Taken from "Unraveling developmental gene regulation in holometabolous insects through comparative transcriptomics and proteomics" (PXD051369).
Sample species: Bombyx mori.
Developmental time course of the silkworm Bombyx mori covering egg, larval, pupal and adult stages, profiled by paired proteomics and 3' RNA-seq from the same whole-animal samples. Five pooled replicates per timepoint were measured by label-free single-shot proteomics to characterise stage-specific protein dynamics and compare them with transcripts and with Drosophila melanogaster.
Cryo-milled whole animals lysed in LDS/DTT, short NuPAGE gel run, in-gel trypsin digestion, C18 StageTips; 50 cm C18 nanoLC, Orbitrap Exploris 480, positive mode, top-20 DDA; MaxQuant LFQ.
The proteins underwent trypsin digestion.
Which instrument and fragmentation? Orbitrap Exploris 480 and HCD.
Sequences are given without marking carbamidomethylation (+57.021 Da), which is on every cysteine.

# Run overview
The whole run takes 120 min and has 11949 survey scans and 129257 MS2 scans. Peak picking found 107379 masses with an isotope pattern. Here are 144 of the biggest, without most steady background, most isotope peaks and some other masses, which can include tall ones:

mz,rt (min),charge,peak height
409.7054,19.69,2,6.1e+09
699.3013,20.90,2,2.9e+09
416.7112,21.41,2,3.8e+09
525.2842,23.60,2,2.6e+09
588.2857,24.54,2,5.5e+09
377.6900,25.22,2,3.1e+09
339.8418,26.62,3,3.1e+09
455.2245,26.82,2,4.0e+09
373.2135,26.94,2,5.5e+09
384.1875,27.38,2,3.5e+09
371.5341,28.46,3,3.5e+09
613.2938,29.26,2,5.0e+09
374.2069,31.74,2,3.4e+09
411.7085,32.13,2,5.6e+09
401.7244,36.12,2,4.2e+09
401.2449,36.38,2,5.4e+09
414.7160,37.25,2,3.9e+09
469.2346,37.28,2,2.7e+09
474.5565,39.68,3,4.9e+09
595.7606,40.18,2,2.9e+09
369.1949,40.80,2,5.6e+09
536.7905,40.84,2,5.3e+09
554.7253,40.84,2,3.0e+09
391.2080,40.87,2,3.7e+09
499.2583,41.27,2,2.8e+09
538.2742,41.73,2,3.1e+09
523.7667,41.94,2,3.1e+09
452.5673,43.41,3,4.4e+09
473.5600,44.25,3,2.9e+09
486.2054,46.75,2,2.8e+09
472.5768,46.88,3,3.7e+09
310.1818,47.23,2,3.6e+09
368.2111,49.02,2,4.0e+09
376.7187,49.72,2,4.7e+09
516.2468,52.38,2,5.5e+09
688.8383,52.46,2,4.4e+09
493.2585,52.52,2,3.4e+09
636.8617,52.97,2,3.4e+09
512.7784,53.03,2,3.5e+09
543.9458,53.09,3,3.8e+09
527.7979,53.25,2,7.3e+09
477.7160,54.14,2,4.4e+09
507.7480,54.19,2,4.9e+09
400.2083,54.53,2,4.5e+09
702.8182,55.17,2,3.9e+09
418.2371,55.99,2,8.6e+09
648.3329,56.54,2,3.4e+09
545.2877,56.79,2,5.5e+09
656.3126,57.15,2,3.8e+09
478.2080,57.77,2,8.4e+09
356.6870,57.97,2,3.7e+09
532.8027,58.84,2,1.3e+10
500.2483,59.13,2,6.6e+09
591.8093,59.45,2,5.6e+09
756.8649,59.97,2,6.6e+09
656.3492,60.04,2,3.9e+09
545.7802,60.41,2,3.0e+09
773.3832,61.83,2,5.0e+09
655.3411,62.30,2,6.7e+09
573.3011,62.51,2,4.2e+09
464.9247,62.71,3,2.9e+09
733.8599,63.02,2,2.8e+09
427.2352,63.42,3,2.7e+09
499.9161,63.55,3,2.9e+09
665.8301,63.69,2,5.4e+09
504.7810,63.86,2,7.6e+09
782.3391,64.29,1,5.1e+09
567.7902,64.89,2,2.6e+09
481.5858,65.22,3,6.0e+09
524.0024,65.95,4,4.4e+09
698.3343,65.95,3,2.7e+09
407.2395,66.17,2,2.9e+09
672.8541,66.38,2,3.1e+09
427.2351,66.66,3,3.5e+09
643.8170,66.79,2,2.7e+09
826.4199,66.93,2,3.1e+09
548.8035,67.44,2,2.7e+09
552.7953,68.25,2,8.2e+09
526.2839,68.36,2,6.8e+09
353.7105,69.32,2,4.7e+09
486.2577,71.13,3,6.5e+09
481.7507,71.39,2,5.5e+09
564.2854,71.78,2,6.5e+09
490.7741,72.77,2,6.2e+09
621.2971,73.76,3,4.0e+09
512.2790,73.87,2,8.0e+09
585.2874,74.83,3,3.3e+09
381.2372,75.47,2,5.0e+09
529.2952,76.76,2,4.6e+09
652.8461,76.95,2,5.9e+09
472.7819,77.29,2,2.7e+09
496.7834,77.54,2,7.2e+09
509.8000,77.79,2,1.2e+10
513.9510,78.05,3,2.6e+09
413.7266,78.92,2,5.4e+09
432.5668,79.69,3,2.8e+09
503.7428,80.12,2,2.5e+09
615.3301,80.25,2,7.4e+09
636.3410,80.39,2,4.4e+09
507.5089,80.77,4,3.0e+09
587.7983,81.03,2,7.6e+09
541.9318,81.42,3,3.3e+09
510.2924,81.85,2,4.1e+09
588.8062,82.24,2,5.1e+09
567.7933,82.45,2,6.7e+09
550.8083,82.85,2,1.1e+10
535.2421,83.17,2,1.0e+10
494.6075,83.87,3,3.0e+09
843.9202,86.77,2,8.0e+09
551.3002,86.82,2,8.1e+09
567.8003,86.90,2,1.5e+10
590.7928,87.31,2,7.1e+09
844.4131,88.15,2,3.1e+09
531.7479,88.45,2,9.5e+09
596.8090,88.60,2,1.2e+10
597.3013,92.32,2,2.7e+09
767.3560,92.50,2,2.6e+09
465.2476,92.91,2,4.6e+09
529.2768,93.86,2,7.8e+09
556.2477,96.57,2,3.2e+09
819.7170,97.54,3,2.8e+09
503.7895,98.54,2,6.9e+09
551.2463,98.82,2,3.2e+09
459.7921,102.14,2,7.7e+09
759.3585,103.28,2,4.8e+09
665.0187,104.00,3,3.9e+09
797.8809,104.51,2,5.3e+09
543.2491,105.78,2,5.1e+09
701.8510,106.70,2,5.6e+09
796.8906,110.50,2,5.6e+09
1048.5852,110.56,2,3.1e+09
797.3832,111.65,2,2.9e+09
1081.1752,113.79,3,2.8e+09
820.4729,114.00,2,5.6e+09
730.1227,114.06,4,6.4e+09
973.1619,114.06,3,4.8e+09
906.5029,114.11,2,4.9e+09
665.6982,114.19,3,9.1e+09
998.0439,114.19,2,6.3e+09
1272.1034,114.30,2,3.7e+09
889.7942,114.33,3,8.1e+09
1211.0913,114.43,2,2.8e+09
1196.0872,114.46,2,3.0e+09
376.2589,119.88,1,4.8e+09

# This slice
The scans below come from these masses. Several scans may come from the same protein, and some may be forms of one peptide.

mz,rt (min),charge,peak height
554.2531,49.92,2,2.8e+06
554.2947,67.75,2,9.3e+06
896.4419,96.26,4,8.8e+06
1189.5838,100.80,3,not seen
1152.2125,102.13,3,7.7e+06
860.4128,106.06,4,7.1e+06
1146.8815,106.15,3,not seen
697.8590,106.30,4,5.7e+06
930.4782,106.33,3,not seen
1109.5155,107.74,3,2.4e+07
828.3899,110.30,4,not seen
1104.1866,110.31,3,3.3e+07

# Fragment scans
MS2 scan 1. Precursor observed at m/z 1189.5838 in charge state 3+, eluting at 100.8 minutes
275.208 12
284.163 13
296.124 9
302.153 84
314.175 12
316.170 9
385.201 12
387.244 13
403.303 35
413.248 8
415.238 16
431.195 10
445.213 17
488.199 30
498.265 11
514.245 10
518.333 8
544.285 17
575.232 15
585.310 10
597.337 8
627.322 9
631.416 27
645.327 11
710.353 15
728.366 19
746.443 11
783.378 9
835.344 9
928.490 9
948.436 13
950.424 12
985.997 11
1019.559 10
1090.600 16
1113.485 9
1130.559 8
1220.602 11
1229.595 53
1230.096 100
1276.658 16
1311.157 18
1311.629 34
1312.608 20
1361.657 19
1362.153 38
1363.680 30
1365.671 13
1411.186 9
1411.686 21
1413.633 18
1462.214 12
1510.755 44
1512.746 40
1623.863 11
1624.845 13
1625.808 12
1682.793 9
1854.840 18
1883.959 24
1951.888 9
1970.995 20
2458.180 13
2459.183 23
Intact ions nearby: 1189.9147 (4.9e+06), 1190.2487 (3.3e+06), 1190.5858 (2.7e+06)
First choice: VMALETTVTYPTSSDSPYIFSGEACLDLDKKK
How sure: near certain
Protein: Apolipophorin protein (I, G1UIS8)
Labelled peaks: 275.208 -> y2, 302.153 -> b3, 316.170 -> internal MAL, 387.244 -> a4, 403.303 -> y3, 415.238 -> b4, 445.213 -> internal MALE, 488.199 -> internal PTSSD, 518.333 -> y4, 544.285 -> b5, 575.232 -> internal PTSSDS, 627.322 -> b6-H2O, 631.416 -> y5, 645.327 -> b6, 728.366 -> b7-H2O, 746.443 -> y6, 928.490 -> b9-H2O, 985.997 -> y17++, 1019.559 -> y8, 1090.600 -> y9, 1130.559 -> y20++, 1220.602 -> y22-H2O++, 1229.595 -> y22++, 1230.096 -> y22++ isotope, 1276.658 -> y11, 1361.657 -> y24++, 1362.153 -> y24++ isotope, 1363.680 -> y12, 1411.186 -> y25++, 1411.686 -> y25++ isotope, 1510.755 -> y13, 1623.863 -> y14, 1883.959 -> y16, 1970.995 -> y17, 2458.180 -> y22, 2459.183 -> y22 isotope

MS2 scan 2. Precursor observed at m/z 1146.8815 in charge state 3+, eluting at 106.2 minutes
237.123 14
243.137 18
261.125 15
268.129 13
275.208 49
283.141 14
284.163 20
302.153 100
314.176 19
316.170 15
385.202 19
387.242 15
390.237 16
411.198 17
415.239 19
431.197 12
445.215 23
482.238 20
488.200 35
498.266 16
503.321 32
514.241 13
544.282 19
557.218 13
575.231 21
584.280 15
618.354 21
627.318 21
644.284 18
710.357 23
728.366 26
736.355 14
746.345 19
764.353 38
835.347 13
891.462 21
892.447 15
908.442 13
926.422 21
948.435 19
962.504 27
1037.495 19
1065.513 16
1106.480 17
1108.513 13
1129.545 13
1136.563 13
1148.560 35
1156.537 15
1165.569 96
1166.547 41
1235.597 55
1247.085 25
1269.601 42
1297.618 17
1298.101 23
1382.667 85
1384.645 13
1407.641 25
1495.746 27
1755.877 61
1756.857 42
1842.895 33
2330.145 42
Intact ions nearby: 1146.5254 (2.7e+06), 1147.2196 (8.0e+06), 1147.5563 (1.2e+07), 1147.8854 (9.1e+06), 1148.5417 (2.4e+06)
Relative to scan 1, this peptide measures about 128.11 Da lighter. Recurring here: that scan's b3, b4, b5 and y2. Moved by the same mass: scan 1's y5 to 503.321 (y4 here), y8 to 891.462 (y7 here), y9 to 962.504 (y8 here), y11 to 1148.560 (y10 here), y12 to 1235.597 (y11 here).
First choice: VMALETTVTYPTSSDSPYIFSGEACLDLDKK
How sure: near certain
Protein: Apolipophorin protein (I, G1UIS8)
Labelled peaks: 243.137 -> internal LE, 261.125 -> internal YP, 275.208 -> y2, 302.153 -> b3, 316.170 -> internal MAL, 387.242 -> a4, 390.237 -> y3, 415.239 -> b4, 445.215 -> internal MALE, 488.200 -> internal PTSSD, 503.321 -> y4, 544.282 -> b5, 575.231 -> internal PTSSDS, 618.354 -> y5, 627.318 -> b6-H2O, 728.366 -> b7-H2O, 891.462 -> y7, 962.504 -> y8, 1108.513 -> y20-NH3++, 1148.560 -> y10, 1156.537 -> y21-H2O++, 1165.569 -> y21++, 1235.597 -> y11, 1247.085 -> y22++, 1297.618 -> y23++, 1382.667 -> y12, 1495.746 -> y13, 1755.877 -> y15, 1842.895 -> y16

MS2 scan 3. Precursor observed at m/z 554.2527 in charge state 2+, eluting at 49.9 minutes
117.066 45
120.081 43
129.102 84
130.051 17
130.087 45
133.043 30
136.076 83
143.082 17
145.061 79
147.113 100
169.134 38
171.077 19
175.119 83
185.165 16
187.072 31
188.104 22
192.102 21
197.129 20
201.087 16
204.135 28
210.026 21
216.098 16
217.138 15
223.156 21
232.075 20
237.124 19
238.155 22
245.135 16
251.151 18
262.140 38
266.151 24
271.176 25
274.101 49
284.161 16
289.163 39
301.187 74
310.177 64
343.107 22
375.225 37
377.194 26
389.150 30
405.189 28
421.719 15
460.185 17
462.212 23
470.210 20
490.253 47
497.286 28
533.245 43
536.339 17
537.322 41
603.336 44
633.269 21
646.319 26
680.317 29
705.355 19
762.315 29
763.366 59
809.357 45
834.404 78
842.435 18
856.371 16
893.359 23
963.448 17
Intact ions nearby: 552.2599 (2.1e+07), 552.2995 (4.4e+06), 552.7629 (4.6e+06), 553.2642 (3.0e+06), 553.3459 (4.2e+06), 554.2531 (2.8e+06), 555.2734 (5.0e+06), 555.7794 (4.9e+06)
First choice: SGEACLDLDK
How sure: near certain
Protein: Apolipophorin protein (I, G1UIS8)
Labelled peaks: 117.066 -> a2, 129.102 -> y1-H2O, 130.087 -> y1-NH3, 133.043 -> Imm-C(cam), 145.061 -> b2, 147.113 -> y1, 262.140 -> y2, 274.101 -> b3, 375.225 -> y3, 389.150 -> internal CLD, 460.185 -> internal ACLD, 490.253 -> y4, 603.336 -> y5, 763.366 -> y6, 834.404 -> y7, 963.448 -> y8

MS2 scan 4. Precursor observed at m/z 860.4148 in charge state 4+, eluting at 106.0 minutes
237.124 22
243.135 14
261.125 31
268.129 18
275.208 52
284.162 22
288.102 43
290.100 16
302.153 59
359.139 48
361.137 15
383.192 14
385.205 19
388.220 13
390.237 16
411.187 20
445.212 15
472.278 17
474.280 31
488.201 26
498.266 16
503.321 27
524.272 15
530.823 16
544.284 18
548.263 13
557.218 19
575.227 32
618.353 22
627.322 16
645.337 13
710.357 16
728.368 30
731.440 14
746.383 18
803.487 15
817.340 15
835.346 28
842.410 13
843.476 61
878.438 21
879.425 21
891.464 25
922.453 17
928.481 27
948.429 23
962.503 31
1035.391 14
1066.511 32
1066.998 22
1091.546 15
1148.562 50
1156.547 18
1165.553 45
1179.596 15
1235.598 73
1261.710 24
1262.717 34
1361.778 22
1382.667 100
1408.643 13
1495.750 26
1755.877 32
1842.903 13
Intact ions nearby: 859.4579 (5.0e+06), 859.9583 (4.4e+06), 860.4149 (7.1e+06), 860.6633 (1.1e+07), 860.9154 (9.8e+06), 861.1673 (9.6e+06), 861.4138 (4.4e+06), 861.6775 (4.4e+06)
Same neutral mass as scan 2, at another charge and at about the same time. Recurring here: that scan's y8, y10, y11, y12, y13, y15, y16 and y21++.
First choice: VMALETTVTYPTSSDSPYIFSGEACLDLDKK
How sure: near certain
Protein: Apolipophorin protein (I, G1UIS8)
Labelled peaks: 243.135 -> internal LE, 261.125 -> internal YP, 275.208 -> y2, 290.100 -> internal SSD, 302.153 -> b3, 390.237 -> y3, 445.212 -> internal MALE, 488.201 -> internal PTSSD, 503.321 -> y4, 544.284 -> b5, 618.353 -> y5, 627.322 -> b6-H2O, 645.337 -> b6, 728.368 -> b7-H2O, 731.440 -> y6, 746.383 -> b7, 878.438 -> y15++, 891.464 -> y7, 928.481 -> b9-H2O, 962.503 -> y8, 1066.511 -> y19++, 1091.546 -> y9, 1148.562 -> y10, 1156.547 -> y21-H2O++, 1165.553 -> y21++, 1235.598 -> y11, 1382.667 -> y12, 1495.750 -> y13, 1755.877 -> y15, 1842.903 -> y16

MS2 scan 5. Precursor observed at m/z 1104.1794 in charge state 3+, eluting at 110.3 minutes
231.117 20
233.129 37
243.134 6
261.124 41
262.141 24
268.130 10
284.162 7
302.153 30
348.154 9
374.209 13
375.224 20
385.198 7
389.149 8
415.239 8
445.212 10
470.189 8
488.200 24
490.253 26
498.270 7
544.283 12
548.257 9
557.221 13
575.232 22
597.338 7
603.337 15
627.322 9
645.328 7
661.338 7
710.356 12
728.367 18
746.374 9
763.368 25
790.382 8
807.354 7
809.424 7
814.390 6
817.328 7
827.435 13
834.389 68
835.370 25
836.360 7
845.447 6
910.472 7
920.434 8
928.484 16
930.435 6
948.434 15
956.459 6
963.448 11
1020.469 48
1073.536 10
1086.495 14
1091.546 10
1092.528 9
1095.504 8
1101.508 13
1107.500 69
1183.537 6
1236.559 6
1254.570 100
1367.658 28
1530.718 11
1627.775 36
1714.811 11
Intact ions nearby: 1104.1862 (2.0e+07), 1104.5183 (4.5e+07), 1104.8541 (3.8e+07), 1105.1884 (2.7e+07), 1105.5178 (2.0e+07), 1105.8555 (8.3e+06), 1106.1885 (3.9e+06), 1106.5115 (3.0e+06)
Against scan 2, the neutral mass is about 128.11 Da lighter. Shared peaks include that scan's b3, b4 and b5. Shifted by that mass: that scan's y4 to 375.224 (y3 here), y5 to 490.253 (y4 here), y7 to 763.368 (y6 here), y10 to 1020.469 (y9 here), y11 to 1107.500 (y10 here).
First choice: VMALETTVTYPTSSDSPYIFSGEACLDLDK
How sure: very likely
Protein: Apolipophorin protein (I, G1UIS8)
Labelled peaks: 231.117 -> b2, 233.129 -> internal YP-CO, 243.134 -> internal LE, 261.124 -> internal YP, 262.141 -> y2, 302.153 -> b3, 348.154 -> internal SPY, 374.209 -> internal PYI, 375.224 -> y3, 389.149 -> internal CLD, 415.239 -> b4, 445.212 -> internal MALE, 488.200 -> internal PTSSD, 490.253 -> y4, 544.283 -> b5, 575.232 -> internal PTSSDS, 603.337 -> y5, 627.322 -> b6-H2O, 645.328 -> b6, 728.367 -> b7-H2O, 746.374 -> b7, 763.368 -> y6, 814.390 -> y14++, 827.435 -> b8-H2O, 845.447 -> b8, 928.484 -> b9-H2O, 963.448 -> y8, 1020.469 -> y9, 1091.546 -> b10-H2O, 1101.508 -> y20++, 1107.500 -> y10, 1236.559 -> y11-H2O, 1254.570 -> y11, 1367.658 -> y12, 1530.718 -> y13, 1627.775 -> y14, 1714.811 -> y15

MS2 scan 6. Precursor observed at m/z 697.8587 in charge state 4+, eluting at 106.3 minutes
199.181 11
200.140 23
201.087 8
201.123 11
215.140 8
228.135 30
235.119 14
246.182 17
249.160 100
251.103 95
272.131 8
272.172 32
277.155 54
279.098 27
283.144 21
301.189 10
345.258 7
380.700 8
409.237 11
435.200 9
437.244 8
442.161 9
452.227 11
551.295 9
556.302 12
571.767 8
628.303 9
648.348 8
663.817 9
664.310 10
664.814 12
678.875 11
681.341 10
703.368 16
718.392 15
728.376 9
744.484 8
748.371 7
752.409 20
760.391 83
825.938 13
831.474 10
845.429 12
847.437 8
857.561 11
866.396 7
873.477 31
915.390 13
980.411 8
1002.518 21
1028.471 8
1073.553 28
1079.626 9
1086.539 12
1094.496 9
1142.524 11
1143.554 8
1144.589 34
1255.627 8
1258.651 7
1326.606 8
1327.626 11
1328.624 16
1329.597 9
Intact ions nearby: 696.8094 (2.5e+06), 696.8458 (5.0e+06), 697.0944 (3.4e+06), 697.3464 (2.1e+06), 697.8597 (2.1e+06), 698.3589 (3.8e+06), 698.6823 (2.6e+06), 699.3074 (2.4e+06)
First choice: YLINISNNRN[Deamidated]QEAIAAEIGFFHPR
How sure: long shot
Alternatives: YLINISNN[Deamidated]RNQEAIAAEIGFFHPR - long shot; YLINISN[Deamidated]NRNQEAIAAEIGFFHPR - long shot; YLINISNNRNQ[Deamidated]EAIAAEIGFFHPR - long shot
Protein: Apolipophorin protein (I, G1UIS8)
Labelled peaks (first sequence): 200.140 -> internal IN-CO, 201.087 -> internal EA, 201.123 -> internal IS, 228.135 -> internal IN, 235.119 -> internal HP, 249.160 -> a2, 272.172 -> y2, 277.155 -> b2, 380.700 -> y6++, 409.237 -> y3, 437.244 -> y7++, 556.302 -> y4, 703.368 -> y5, 760.391 -> y6, 873.477 -> y7, 1002.518 -> y8, 1073.553 -> y9, 1086.539 -> y19++, 1144.589 -> y10

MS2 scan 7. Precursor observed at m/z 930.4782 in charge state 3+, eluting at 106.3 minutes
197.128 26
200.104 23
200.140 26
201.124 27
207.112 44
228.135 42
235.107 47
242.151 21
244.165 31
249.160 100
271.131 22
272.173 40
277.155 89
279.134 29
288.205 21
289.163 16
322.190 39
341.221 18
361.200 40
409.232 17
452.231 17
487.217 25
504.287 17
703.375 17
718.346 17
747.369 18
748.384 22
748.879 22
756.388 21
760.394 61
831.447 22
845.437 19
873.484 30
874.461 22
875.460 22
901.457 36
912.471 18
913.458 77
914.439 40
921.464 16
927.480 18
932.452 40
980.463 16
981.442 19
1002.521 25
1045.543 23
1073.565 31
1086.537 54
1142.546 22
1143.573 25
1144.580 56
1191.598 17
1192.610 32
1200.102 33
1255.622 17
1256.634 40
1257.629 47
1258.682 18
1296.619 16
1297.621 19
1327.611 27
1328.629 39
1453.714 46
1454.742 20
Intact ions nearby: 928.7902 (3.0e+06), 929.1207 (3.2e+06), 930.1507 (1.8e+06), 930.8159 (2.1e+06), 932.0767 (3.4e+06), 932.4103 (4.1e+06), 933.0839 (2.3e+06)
First choice: YLINISNNRN[Deamidated]QEAIAAEIGFFHPR at M+1
How sure: toss-up
Alternatives: YLINISNN[Deamidated]RNQEAIAAEIGFFHPR at M+1 - long shot; YLINISN[Deamidated]NRNQEAIAAEIGFFHPR at M+1 - long shot; YLINISNNRNQ[Deamidated]EAIAAEIGFFHPR at M+1 - long shot
Protein: Apolipophorin protein (I, G1UIS8)
Labelled peaks (first sequence): 249.160 -> a2, 272.173 -> y2, 277.155 -> b2, 341.221 -> internal LIN, 409.232 -> y3, 504.287 -> b4, 703.375 -> y5, 760.394 -> y6, 873.484 -> y7, 1002.521 -> y8, 1073.565 -> y9, 1086.537 -> y19++, 1144.580 -> y10, 1191.598 -> y21-NH3++, 1200.102 -> y21++, 1256.634 -> y22++

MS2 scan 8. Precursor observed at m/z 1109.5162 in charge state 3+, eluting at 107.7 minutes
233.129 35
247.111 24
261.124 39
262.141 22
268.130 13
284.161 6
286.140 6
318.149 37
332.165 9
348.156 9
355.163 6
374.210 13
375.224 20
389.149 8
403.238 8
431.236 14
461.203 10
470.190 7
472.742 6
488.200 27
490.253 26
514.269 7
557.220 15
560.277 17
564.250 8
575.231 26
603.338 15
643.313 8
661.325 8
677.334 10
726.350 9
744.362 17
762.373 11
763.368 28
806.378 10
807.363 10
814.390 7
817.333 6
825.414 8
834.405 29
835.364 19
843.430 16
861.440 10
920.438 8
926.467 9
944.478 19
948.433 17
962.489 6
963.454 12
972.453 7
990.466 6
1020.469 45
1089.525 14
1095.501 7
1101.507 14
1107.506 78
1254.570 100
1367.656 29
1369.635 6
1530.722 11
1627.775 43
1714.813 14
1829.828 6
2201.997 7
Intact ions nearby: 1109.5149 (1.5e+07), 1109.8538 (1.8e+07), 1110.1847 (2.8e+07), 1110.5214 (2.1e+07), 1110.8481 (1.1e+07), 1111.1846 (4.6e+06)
Against scan 5, the neutral mass is about 16.01 Da heavier. The peaks in common include that scan's y10, y11, y12, y13, y14, y14++, y15 and y20++. Moved by the same mass: that scan's b6 to 661.325, b7 to 762.373, b8 to 861.440.
First choice: VM[Oxidation]ALETTVTYPTSSDSPYIFSGEACLDLDK
How sure: near certain
Protein: Apolipophorin protein (I, G1UIS8)
Labelled peaks: 233.129 -> internal YP-CO, 247.111 -> b2, 261.124 -> internal YP, 262.141 -> y2, 268.130 -> internal PTS-H2O, 286.140 -> internal PTS, 318.149 -> b3, 332.165 -> internal M[Oxidation]AL, 348.156 -> internal SPY, 374.210 -> internal PYI, 375.224 -> y3, 389.149 -> internal CLD, 403.238 -> a4, 431.236 -> b4, 488.200 -> internal PTSSD, 490.253 -> y4, 560.277 -> b5, 575.231 -> internal PTSSDS, 603.338 -> y5, 643.313 -> b6-H2O, 661.325 -> b6, 744.362 -> b7-H2O, 762.373 -> b7, 763.368 -> y6, 814.390 -> y14++, 834.405 -> y7, 843.430 -> b8-H2O, 861.440 -> b8, 944.478 -> b9-H2O, 962.489 -> b9, 963.454 -> y8, 1020.469 -> y9, 1101.507 -> y20++, 1107.506 -> y10, 1254.570 -> y11, 1367.656 -> y12, 1530.722 -> y13, 1627.775 -> y14, 1714.813 -> y15, 1829.828 -> y16, 2201.997 -> y20

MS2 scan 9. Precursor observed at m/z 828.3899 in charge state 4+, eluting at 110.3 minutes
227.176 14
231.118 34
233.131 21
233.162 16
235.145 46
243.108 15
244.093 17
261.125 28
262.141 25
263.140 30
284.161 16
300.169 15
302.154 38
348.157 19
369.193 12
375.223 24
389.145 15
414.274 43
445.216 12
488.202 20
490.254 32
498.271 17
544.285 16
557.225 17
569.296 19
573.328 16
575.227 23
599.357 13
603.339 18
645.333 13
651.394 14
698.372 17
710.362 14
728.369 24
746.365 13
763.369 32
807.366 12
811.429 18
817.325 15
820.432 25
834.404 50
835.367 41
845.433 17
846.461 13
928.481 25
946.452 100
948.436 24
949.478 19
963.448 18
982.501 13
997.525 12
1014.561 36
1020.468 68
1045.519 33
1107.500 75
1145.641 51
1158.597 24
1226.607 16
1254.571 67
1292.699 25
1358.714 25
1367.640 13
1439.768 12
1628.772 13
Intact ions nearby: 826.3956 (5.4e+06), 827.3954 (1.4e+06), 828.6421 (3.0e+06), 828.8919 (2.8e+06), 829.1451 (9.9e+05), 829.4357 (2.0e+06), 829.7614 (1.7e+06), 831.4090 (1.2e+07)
Same neutral mass as scan 5, at another charge and at about the same time. The peaks in common include that scan's y4, y5, y6, y8, y9, y10, y11 and y12.
First choice: VMALETTVTYPTSSDSPYIFSGEACLDLDK
How sure: near certain
Protein: Apolipophorin protein (I, G1UIS8)
Labelled peaks: 231.118 -> b2, 262.141 -> y2, 302.154 -> b3, 348.157 -> internal SPY, 375.223 -> y3, 445.216 -> internal MALE, 488.202 -> internal PTSSD, 490.254 -> y4, 544.285 -> b5, 603.339 -> y5, 645.333 -> b6, 728.369 -> b7-H2O, 746.365 -> b7, 763.369 -> y6, 834.404 -> y7, 845.433 -> b8, 928.481 -> b9-H2O, 963.448 -> y8, 1020.468 -> y9, 1107.500 -> y10, 1254.571 -> y11, 1367.640 -> y12

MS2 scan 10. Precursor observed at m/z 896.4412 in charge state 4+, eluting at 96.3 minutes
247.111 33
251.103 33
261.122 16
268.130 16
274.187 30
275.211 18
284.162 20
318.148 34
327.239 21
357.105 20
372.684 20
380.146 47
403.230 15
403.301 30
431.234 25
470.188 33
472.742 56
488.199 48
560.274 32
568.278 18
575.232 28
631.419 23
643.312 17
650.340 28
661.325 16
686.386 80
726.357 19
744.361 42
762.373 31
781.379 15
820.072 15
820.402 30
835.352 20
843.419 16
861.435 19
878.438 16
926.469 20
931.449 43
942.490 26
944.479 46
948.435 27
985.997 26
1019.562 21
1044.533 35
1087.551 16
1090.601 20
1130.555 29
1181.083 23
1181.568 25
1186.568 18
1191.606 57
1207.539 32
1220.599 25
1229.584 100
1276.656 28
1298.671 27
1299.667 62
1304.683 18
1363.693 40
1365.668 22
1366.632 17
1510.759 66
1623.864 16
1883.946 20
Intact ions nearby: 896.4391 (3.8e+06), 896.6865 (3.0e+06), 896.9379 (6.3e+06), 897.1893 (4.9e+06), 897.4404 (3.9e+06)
Compared with scan 1, this peptide measures about 16.01 Da heavier. Recurring here: scan 1's y11, y12, y13, y14, y16, y17++, y20++ and y22++. Shifted by that mass: that scan's b4 to 431.234, b6 to 661.325.
First choice: VM[Oxidation]ALETTVTYPTSSDSPYIFSGEACLDLDKKK
How sure: near certain
Protein: Apolipophorin protein (I, G1UIS8)
Labelled peaks: 247.111 -> b2, 261.122 -> internal YP, 275.211 -> y2, 318.148 -> b3, 403.301 -> y3, 431.234 -> b4, 560.274 -> b5, 575.232 -> internal PTSSDS, 631.419 -> y5, 643.312 -> b6-H2O, 661.325 -> b6, 744.361 -> b7-H2O, 762.373 -> b7, 820.072 -> y22+++, 820.402 -> y22+++ isotope, 843.419 -> b8-H2O, 861.435 -> b8, 942.490 -> y16++, 944.479 -> b9-H2O, 985.997 -> y17++, 1019.562 -> y8, 1090.601 -> y9, 1130.555 -> y20++, 1181.083 -> y21++, 1220.599 -> y22-H2O++, 1229.584 -> y22++, 1276.656 -> y11, 1363.693 -> y12, 1510.759 -> y13, 1623.864 -> y14, 1883.946 -> y16
Probable second peptide in the scan: DDGSLIFIANQDENIK, 2+, precursor 896.44. Ions: 488.199 -> b5, 931.449 -> y8, 1044.533 -> y9, 1191.606 -> y10, 1304.683 -> y11

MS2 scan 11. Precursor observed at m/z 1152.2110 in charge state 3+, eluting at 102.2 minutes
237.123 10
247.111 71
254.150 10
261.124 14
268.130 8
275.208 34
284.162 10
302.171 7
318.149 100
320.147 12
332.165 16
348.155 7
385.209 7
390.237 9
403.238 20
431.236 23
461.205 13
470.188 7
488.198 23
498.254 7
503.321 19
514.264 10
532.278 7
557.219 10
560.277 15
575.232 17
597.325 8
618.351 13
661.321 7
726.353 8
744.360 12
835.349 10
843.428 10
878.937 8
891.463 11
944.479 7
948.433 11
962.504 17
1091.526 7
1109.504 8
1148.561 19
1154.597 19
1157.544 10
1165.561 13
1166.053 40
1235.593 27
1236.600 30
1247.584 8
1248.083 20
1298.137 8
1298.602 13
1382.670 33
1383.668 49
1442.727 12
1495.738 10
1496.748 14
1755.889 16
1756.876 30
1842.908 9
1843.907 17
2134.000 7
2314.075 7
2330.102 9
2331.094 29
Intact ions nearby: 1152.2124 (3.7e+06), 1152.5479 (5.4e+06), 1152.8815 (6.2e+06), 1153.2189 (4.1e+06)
Compared with scan 4, the neutral mass is about 15.98 Da heavier. The peaks in common include that scan's y9, y10, y11, y12, y13, y15, y16 and y21++. Shifted by that mass: scan 4's b5 to 560.277, b6 to 661.321.
First choice: VM[Oxidation]ALETTVTYPTSSDSPYIFSGEACLDLDKK
How sure: near certain
Protein: Apolipophorin protein (I, G1UIS8)
Labelled peaks: 247.111 -> b2, 254.150 -> b3-CH4SO, 261.124 -> internal YP, 275.208 -> y2, 284.162 -> internal TTV-H2O, 302.171 -> internal TTV, 318.149 -> b3, 332.165 -> internal M[Oxidation]AL, 348.155 -> internal SPY, 390.237 -> y3, 403.238 -> a4, 431.236 -> b4, 461.205 -> internal M[Oxidation]ALE, 488.198 -> internal PTSSD, 503.321 -> y4, 560.277 -> b5, 575.232 -> internal PTSSDS, 597.325 -> b6-CH4SO, 618.351 -> y5, 661.321 -> b6, 744.360 -> b7-H2O, 843.428 -> b8-H2O, 891.463 -> y7, 944.479 -> b9-H2O, 962.504 -> b9, 1091.526 -> y9, 1148.561 -> y10, 1165.561 -> y21++, 1235.593 -> y11, 1236.600 -> y11 isotope, 1382.670 -> y12, 1383.668 -> y12 isotope, 1495.738 -> y13, 1496.748 -> y13 isotope, 1755.889 -> y15, 1842.908 -> y16, 1843.907 -> y16 isotope, 2330.102 -> y21

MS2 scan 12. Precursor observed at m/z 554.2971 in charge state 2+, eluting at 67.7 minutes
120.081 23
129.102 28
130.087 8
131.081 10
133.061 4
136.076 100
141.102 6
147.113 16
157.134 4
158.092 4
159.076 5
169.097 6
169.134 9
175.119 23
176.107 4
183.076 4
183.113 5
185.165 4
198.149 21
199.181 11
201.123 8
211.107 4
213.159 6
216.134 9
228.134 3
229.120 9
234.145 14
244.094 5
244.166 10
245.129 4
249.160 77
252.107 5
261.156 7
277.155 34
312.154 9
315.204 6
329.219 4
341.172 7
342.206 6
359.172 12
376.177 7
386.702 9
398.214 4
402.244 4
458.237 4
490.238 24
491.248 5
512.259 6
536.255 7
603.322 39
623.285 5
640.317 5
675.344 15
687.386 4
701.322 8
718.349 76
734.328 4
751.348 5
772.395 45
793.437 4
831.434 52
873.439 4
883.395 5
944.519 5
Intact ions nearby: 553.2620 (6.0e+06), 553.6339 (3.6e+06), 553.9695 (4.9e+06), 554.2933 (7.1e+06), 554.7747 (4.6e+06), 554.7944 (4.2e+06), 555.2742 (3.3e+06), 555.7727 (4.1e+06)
First choice: YLIN[Deamidated]ISNNR
How sure: very likely
Protein: Apolipophorin protein (I, G1UIS8)
Labelled peaks: 136.076 -> Imm-Y, 158.092 -> y1-NH3, 175.119 -> y1, 183.113 -> internal IS-H2O, 201.123 -> internal IS, 229.120 -> internal IN[Deamidated], 249.160 -> a2, 277.155 -> b2, 490.238 -> y4, 603.322 -> y5, 701.322 -> y6-NH3, 718.349 -> y6, 831.434 -> y7, 944.519 -> y8

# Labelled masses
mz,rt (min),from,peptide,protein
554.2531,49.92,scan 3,SGEACLDLDK,I
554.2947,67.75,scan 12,YLIN[Deamidated]ISNNR,I
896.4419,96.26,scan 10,VM[Oxidation]ALETTVTYPTSSDSPYIFSGEACLDLDKKK,I
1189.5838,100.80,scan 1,VMALETTVTYPTSSDSPYIFSGEACLDLDKKK,I
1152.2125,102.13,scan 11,VM[Oxidation]ALETTVTYPTSSDSPYIFSGEACLDLDKK,I
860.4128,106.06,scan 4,VMALETTVTYPTSSDSPYIFSGEACLDLDKK,I
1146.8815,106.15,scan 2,VMALETTVTYPTSSDSPYIFSGEACLDLDKK,I
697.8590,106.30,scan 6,YLINISNNRN[Deamidated]QEAIAAEIGFFHPR (uncertain),I
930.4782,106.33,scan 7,YLINISNNRN[Deamidated]QEAIAAEIGFFHPR at M+1 (uncertain),I
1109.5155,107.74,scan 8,VM[Oxidation]ALETTVTYPTSSDSPYIFSGEACLDLDK,I
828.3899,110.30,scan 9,VMALETTVTYPTSSDSPYIFSGEACLDLDK,I
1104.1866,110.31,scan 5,VMALETTVTYPTSSDSPYIFSGEACLDLDK,I

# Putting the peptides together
- Scans 1, 2, 3, 4, 5, 6, 7, 8, 9, 10, 11 and 12: 6 peptides of Apolipophorin protein (I, G1UIS8). These scans cover residues 2154-2185 and 2194-2217 of its 3317 residues.